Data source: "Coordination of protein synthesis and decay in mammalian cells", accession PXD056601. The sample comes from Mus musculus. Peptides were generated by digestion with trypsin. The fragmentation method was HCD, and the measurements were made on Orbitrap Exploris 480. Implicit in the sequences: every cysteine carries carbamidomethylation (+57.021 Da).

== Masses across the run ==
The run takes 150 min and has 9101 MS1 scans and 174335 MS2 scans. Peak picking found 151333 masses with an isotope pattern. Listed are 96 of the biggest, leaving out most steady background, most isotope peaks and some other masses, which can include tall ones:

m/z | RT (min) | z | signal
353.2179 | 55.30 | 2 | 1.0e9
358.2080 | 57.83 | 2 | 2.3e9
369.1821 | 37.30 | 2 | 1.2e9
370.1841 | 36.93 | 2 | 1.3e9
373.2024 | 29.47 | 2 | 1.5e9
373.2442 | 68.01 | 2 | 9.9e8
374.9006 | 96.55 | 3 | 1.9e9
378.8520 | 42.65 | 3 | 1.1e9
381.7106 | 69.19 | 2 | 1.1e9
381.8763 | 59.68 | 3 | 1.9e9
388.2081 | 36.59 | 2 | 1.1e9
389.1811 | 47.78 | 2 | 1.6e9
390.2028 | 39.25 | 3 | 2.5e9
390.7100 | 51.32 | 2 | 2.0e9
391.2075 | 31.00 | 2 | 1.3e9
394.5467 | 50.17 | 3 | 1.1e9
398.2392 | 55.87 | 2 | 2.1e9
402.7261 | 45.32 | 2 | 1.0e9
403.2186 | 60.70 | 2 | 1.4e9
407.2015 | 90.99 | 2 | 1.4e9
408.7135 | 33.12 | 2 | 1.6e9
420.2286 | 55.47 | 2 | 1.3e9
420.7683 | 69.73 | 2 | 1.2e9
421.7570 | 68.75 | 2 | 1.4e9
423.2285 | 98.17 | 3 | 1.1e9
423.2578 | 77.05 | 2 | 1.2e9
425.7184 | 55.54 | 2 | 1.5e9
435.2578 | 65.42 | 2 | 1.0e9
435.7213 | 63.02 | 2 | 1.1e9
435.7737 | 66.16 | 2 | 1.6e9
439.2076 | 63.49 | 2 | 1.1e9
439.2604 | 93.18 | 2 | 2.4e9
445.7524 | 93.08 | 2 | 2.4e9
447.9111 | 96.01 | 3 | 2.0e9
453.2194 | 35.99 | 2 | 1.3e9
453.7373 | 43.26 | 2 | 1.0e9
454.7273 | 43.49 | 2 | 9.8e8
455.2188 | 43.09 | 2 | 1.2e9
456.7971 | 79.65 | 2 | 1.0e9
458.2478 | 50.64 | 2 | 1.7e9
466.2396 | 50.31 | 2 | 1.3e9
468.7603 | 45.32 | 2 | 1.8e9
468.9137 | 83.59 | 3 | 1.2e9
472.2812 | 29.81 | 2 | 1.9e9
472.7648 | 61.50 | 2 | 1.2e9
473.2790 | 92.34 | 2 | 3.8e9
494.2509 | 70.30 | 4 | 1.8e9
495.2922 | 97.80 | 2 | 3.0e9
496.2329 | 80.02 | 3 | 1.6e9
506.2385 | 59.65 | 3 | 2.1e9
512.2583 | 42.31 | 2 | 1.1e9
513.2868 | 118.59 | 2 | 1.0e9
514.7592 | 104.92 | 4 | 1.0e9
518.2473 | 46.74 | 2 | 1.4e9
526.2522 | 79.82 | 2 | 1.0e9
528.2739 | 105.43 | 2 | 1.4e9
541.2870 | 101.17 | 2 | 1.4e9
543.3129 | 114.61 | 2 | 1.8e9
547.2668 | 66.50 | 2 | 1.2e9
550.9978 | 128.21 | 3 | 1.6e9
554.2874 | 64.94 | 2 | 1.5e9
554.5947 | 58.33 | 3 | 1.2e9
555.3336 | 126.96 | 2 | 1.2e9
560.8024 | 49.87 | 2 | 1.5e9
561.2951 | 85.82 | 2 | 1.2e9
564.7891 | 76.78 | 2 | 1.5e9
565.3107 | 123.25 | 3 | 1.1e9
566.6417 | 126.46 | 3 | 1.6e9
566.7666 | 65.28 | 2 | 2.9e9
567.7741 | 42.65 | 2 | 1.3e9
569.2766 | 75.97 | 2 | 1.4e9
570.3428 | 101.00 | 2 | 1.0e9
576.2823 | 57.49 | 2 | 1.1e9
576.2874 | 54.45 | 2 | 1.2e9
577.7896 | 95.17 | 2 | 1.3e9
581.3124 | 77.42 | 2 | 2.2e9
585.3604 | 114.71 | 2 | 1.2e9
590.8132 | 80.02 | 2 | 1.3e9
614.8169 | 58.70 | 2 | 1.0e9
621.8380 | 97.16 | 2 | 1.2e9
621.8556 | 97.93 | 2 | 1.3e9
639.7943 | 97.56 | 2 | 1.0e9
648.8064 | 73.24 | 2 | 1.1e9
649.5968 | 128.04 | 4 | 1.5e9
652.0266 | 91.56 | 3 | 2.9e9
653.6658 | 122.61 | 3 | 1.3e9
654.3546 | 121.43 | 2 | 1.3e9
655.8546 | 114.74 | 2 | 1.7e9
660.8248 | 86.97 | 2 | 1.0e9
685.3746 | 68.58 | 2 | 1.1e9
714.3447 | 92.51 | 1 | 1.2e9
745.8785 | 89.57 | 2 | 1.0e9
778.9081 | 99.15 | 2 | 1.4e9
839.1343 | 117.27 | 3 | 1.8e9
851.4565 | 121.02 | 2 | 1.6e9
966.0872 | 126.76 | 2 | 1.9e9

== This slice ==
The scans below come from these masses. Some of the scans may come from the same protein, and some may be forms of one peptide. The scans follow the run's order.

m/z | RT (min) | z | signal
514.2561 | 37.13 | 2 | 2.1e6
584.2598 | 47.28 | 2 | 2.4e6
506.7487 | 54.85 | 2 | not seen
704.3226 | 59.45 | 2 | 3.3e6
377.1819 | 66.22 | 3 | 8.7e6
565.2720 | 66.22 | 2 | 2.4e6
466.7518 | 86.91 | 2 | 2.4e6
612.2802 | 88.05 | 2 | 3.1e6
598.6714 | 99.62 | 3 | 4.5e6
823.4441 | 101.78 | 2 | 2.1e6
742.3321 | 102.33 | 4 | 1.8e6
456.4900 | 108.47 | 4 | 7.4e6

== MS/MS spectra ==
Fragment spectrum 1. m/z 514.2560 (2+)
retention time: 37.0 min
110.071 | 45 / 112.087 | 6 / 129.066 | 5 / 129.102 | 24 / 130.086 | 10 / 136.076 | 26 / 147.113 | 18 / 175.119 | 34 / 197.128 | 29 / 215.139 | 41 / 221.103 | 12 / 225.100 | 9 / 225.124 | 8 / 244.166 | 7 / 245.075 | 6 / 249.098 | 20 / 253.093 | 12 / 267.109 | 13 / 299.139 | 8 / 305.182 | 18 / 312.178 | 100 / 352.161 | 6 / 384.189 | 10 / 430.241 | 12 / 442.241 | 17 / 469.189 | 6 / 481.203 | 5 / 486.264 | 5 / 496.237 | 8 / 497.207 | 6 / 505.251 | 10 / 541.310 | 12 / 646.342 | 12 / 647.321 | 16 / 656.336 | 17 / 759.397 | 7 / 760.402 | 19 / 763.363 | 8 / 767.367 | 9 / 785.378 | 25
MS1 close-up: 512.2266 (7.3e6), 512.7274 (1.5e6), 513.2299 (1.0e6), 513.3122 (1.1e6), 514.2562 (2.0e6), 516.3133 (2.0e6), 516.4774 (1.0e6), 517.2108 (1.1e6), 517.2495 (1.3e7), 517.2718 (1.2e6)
Marked peaks: {"110.07": "Imm-H", "215.14": "a2", "785.38": "y7", "129.10": "y1-H2O", "305.18": "y3", "147.11": "y1", "656.34": "y6", "442.24": "y4", "541.31": "y5", "130.09": "y1-NH3", "384.19": "y7-H2O++", "505.25": "p-H2O++", "767.37": "y7-H2O", "225.12": "b2-H2O", "352.16": "int(DVH)", "469.19": "b4-H2O", "481.20": "int(EDVH)"}
Possible sequences:
1. ELEDVHSAK (0.99)
Protein: Elongator complex protein 4 (Elp4, Q9ER73)

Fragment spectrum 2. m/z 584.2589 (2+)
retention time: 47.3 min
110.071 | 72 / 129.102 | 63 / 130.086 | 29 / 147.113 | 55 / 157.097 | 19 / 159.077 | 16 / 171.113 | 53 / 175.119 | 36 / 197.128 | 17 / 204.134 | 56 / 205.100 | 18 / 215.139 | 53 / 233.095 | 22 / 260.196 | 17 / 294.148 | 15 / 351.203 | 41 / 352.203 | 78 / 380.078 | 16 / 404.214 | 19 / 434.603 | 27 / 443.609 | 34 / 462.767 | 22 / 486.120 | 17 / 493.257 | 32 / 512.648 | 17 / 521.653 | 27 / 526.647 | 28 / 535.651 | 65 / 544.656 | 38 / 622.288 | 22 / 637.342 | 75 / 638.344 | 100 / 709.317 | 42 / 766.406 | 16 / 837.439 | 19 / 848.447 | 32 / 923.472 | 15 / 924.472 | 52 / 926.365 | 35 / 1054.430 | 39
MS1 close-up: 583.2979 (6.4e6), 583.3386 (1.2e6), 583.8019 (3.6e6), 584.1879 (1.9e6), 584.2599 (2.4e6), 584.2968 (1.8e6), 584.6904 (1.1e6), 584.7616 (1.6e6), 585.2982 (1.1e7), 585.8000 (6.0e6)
Marked peaks: {"129.10": "y1-H2O", "204.13": "y2", "147.11": "y1", "171.11": "b2", "709.32": "y7", "1054.43": "y11", "926.37": "y9", "130.09": "y1-NH3", "622.29": "y6", "404.21": "y4"}
Possible sequences:
1. LGAGCSSMAEGK (0.99)
Protein: Elongator complex protein 4 (Elp4, Q9ER73)

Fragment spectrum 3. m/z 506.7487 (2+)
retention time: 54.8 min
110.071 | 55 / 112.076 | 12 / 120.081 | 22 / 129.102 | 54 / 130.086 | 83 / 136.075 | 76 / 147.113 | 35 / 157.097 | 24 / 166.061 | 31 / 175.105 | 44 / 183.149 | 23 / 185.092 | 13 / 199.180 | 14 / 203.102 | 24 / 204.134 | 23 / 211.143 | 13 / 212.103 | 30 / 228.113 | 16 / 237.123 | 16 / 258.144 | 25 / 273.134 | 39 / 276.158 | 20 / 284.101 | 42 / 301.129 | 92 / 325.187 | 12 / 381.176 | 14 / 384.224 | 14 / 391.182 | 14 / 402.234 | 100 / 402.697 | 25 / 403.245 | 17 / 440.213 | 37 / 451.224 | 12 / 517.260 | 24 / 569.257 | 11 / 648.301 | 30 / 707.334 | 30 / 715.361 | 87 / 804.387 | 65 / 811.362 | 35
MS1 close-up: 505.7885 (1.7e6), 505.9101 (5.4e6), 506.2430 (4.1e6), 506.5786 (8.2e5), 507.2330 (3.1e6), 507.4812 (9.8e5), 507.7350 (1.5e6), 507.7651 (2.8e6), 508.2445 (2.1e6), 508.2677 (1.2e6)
Marked peaks: none
Possible sequences: unidentified

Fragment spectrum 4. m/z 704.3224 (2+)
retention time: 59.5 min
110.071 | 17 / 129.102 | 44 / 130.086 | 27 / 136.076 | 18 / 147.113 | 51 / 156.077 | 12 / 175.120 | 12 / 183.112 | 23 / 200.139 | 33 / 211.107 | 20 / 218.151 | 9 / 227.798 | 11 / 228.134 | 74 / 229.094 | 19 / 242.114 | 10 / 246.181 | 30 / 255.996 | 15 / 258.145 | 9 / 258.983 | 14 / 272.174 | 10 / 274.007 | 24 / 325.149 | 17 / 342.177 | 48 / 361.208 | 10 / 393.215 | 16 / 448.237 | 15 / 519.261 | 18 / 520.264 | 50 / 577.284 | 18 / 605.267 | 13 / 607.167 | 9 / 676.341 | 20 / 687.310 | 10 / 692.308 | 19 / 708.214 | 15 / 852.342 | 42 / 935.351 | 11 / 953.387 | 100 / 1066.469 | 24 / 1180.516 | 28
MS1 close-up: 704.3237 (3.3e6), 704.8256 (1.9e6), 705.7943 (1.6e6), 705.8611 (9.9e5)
Marked peaks: {"953.39": "y8", "228.13": "b2", "147.11": "y1", "342.18": "b3", "129.10": "y1-H2O", "852.34": "y7", "200.14": "a2", "246.18": "y2", "1180.52": "y10", "130.09": "y1-NH3", "1066.47": "y9", "211.11": "b2-NH3", "229.09": "int(NN)", "692.31": "y6", "577.28": "y5", "325.15": "b3-NH3", "448.24": "y4", "361.21": "y3"}
Possible sequences:
1. LNNLTCDESDVK (0.99)
Protein: Elongator complex protein 4 (Elp4, Q9ER73)

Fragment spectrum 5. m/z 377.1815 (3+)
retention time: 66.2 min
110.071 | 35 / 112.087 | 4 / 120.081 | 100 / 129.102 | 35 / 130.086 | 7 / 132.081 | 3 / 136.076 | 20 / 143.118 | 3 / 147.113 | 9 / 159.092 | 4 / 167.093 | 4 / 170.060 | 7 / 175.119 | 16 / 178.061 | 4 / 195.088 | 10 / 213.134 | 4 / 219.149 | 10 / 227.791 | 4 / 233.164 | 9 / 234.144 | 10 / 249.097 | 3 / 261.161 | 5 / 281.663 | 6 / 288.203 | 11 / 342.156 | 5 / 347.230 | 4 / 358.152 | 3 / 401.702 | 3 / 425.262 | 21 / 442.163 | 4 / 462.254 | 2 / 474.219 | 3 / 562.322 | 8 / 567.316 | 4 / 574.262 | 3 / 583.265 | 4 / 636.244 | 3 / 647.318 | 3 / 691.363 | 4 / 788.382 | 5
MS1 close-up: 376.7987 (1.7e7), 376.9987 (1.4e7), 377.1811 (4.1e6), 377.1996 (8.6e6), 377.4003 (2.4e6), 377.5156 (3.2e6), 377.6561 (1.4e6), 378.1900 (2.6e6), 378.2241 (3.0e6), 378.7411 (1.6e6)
Marked peaks: {"120.08": "Imm-F", "110.07": "Imm-H", "129.10": "y1-H2O", "136.08": "Imm-Y", "195.09": "int(GH)", "234.14": "y2", "147.11": "y1", "130.09": "y1-NH3", "342.16": "b3", "788.38": "y6", "167.09": "int(GH-CO)", "347.23": "y3", "442.16": "int(YYD)", "358.15": "int(GHY)", "462.25": "y4"}
Possible sequences:
1. FGHYYDLSK (0.99)
Protein: Elongator complex protein 4 (Elp4, Q9ER73)

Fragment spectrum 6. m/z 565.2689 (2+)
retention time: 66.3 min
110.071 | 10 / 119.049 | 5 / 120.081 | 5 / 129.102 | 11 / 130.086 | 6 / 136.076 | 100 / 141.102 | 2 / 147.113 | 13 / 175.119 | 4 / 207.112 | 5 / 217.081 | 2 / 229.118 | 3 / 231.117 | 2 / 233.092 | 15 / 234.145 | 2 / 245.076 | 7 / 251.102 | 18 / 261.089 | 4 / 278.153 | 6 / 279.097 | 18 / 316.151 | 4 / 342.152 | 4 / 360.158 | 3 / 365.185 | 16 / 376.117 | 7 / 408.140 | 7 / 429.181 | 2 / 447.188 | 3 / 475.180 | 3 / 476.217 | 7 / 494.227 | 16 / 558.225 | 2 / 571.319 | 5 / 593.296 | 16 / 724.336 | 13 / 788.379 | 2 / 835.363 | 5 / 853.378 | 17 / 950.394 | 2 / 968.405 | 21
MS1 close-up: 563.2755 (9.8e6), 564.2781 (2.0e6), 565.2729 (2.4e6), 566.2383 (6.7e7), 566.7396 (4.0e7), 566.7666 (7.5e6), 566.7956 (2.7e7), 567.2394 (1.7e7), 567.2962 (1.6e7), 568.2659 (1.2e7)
Same neutral mass as scan 5, in a different charge state and at about the same time. The peaks in common include that scan's b3, y1, y2 and y6.
Marked peaks: {"136.08": "Imm-Y", "147.11": "y1", "129.10": "y1-H2O", "110.07": "Imm-H", "130.09": "y1-NH3", "120.08": "Imm-F", "342.15": "b3", "316.15": "int(DLS)", "788.38": "y6", "234.15": "y2"}
Possible sequences:
1. FGHYYDLSK (0.90)
Protein: Elongator complex protein 4 (Elp4, Q9ER73)
Apparently also in the isolation window: YDEMVESMK (2+, m/z 566.24): y2 278.15, b2 279.10, y3 365.19, b3 408.14, y4 494.23, y5 593.30, y6 724.34, y7 853.38, y8 968.41

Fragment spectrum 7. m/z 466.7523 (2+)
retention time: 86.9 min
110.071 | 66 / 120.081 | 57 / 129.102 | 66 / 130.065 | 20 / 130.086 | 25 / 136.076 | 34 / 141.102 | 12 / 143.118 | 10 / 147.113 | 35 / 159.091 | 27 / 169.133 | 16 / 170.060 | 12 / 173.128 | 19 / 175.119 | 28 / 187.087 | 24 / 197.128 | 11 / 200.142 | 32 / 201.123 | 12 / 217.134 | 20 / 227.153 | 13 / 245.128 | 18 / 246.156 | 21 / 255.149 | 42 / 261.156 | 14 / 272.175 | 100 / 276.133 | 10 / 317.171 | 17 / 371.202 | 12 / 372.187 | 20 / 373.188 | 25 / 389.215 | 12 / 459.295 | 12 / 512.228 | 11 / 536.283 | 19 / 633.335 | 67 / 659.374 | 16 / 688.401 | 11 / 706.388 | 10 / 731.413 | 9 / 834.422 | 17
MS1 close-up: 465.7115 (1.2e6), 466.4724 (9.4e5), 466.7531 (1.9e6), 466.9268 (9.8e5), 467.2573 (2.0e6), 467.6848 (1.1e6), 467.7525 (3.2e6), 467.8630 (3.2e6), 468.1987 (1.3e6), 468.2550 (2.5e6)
Marked peaks: {"272.18": "a2", "633.34": "y5", "129.10": "y1-H2O", "120.08": "Imm-F", "147.11": "y1", "159.09": "Imm-W", "130.09": "y1-NH3", "373.19": "int(PFQ)", "372.19": "y3-NH3", "536.28": "y4", "317.17": "y5++", "261.16": "y2", "371.20": "y3-H2O", "389.22": "y3"}
Possible sequences:
1. WIPFQNK (0.99)
Protein: Lymphocyte antigen 75 (Ly75, Q60767)

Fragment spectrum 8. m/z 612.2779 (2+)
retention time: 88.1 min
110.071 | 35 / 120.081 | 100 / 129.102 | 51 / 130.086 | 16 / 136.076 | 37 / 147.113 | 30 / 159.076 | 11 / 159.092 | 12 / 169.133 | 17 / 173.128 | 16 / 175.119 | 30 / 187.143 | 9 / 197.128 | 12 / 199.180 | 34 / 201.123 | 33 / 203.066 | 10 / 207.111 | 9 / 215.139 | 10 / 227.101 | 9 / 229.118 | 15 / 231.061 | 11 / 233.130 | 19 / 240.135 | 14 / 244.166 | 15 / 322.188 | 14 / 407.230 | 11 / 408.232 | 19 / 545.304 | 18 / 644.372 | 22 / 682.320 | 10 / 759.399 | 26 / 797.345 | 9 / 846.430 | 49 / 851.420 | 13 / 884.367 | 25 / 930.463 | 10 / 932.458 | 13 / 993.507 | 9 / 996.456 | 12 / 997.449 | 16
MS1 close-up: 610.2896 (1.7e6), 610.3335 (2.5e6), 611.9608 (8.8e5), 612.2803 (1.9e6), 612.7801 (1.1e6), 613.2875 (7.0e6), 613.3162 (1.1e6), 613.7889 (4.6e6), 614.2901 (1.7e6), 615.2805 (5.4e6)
Marked peaks: {"120.08": "Imm-F", "846.43": "y7", "175.12": "y1", "759.40": "y6", "644.37": "y5", "545.30": "y4", "231.06": "b2", "203.07": "a2", "993.51": "y8"}
Possible sequences:
1. DDFSDVEQLR (0.99)
Protein: NEDD4 family-interacting protein 2 (Ndfip2, Q91ZP6)

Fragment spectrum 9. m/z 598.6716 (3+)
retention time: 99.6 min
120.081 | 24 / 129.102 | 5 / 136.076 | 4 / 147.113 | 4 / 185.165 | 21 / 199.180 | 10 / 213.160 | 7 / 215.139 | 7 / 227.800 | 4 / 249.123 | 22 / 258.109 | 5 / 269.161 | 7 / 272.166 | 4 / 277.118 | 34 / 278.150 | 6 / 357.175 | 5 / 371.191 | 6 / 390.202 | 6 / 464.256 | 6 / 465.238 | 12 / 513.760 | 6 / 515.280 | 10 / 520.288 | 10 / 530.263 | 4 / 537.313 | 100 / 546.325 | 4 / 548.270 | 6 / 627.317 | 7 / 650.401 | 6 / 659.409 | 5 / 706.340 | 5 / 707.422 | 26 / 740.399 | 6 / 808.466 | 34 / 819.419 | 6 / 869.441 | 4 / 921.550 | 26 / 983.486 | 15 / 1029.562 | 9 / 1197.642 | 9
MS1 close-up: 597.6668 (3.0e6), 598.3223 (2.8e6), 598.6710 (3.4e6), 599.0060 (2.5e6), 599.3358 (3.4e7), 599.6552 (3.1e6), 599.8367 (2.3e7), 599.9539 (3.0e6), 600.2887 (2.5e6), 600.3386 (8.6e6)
Marked peaks: {"515.28": "y9++", "199.18": "a2", "1029.56": "y9", "1197.64": "y11", "819.42": "y7", "706.34": "y6", "129.10": "y1-H2O", "147.11": "y1"}
Possible sequences:
1. ILQELPAPLLDDNSKK (0.90)
Protein: Elongator complex protein 4 (Elp4, Q9ER73)
Apparently also in the isolation window: VLNELYSVMK (2+, m/z 598.32): b2 213.16, y4 464.26, y5 627.32, y6 740.40, y7 869.44, y8 983.49

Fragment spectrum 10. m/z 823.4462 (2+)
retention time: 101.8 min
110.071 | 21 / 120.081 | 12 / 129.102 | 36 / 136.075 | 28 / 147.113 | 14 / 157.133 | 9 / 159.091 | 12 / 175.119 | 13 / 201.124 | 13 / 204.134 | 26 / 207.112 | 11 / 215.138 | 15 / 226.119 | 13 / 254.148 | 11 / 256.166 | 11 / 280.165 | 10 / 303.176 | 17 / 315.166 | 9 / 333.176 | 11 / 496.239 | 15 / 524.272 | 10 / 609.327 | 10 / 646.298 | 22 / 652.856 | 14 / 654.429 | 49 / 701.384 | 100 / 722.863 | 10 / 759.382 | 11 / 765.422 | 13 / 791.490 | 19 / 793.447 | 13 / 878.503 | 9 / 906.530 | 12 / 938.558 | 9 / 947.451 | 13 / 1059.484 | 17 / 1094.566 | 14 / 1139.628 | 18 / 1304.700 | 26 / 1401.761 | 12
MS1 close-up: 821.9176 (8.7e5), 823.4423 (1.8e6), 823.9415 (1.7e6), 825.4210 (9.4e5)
Marked peaks: {"701.38": "y13++", "129.10": "y1-H2O", "136.08": "Imm-Y", "204.13": "y2", "1304.70": "y12", "496.24": "y4", "215.14": "int(LT)", "652.86": "y12++", "147.11": "y1", "1094.57": "y10", "226.12": "b2-H2O", "1401.76": "y13", "333.18": "y3", "524.27": "int(PPLTD)", "609.33": "y5", "315.17": "y3-H2O", "878.50": "y8"}
Possible sequences:
1. DKPPLTDIGVLYEGK as its M+1 isotope (0.90)
Protein: DENN domain-containing protein 4C (Dennd4c, A6H8H2)
Apparently also in the isolation window: AIAMSLGQDIPMDQR (2+, m/z 823.40): y1 175.12, b3 256.17, y2 303.18, y5 646.30, y6 759.38, y9 1059.48

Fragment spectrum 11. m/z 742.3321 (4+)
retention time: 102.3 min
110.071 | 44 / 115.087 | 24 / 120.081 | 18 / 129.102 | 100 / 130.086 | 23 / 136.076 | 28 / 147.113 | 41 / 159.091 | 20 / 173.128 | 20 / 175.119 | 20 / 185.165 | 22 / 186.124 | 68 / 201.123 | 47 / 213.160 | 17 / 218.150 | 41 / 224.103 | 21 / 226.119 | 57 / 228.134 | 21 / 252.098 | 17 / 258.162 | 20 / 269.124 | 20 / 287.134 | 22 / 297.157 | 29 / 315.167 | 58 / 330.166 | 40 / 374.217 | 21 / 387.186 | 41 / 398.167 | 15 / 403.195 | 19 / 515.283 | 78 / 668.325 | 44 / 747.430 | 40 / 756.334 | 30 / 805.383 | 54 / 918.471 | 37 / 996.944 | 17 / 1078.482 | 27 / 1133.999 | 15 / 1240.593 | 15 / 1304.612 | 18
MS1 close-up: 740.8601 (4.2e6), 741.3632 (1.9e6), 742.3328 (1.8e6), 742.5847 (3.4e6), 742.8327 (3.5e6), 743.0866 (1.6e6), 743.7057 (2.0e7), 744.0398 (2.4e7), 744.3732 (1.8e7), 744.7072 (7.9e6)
Marked peaks: {"129.10": "y1-H2O", "226.12": "int(PQ)", "805.38": "y7", "201.12": "y2-NH3", "110.07": "Imm-H", "668.33": "y6", "147.11": "y1", "218.15": "y2", "330.17": "y3-NH3", "918.47": "y8", "136.08": "Imm-Y", "1078.48": "y19++", "130.09": "y1-NH3", "185.17": "int(VL-CO)", "228.13": "int(VQ)", "159.09": "Imm-W", "403.20": "y7++", "120.08": "Imm-F", "996.94": "y18++", "252.10": "b3-H2O", "213.16": "int(VL)", "1134.00": "y20-NH3++", "398.17": "b4"}
Possible sequences:
1. DGPQWVQYGGHCYASDQVLHSFSEAK (0.90)
Protein: Lymphocyte antigen 75 (Ly75, Q60767)

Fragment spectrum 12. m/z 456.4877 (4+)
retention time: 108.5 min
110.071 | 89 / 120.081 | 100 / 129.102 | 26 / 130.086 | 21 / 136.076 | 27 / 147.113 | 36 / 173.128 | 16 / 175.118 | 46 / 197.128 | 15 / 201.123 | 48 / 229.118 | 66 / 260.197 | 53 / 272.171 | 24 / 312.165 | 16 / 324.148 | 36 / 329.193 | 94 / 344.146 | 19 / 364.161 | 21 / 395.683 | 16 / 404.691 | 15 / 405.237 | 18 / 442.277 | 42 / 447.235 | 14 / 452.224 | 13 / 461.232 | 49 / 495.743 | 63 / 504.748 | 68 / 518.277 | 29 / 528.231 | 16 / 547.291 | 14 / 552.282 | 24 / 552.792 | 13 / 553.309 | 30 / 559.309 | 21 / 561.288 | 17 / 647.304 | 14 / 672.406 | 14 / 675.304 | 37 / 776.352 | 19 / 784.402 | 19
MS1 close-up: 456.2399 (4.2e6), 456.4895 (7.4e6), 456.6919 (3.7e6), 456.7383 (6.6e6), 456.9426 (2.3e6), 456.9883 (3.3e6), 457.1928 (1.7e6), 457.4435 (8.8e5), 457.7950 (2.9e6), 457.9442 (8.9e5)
Marked peaks: {"120.08": "Imm-F", "110.07": "Imm-H", "229.12": "int(DL)", "260.20": "y2", "201.12": "int(IS)", "675.30": "b5", "147.11": "y1", "324.15": "b2", "518.28": "y9++", "129.10": "y1-H2O", "559.31": "y5", "130.09": "y1-NH3", "364.16": "int(PEH)", "528.23": "b4", "173.13": "int(IS-CO)", "647.30": "a5"}
Possible sequences:
1. WHGFFLPEHISPDLK (0.99)
Protein: Elongator complex protein 4 (Elp4, Q9ER73)

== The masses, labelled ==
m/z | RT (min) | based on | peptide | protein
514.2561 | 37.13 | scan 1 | ELEDVHSAK | Elp4
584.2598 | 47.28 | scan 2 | LGAGCSSMAEGK | Elp4
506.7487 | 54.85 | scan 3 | no label | -
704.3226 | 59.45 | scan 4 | LNNLTCDESDVK | Elp4
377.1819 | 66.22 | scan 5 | FGHYYDLSK | Elp4
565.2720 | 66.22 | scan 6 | FGHYYDLSK | Elp4
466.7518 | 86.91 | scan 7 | WIPFQNK | Ly75
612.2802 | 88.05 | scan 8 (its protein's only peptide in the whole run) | DDFSDVEQLR | Ndfip2 (rests on one peptide)
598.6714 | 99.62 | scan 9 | ILQELPAPLLDDNSKK | Elp4
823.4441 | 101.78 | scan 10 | DKPPLTDIGVLYEGK as its M+1 isotope | Dennd4c
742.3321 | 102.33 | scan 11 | DGPQWVQYGGHCYASDQVLHSFSEAK | Ly75
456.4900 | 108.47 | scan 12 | WHGFFLPEHISPDLK | Elp4

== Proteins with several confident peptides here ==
- Scans 1, 2, 4, 5, 6, 9 and 12: 6 peptides of Elongator complex protein 4 (Elp4, Q9ER73). These scans cover residues 124-148, 178-186, 198-212, 354-365 and 406-417 of its 422 residues.
- Scans 7 and 11: 2 peptides of Lymphocyte antigen 75 (Ly75, Q60767). These scans cover residues 956-962 and 1536-1561 of its 1723 residues.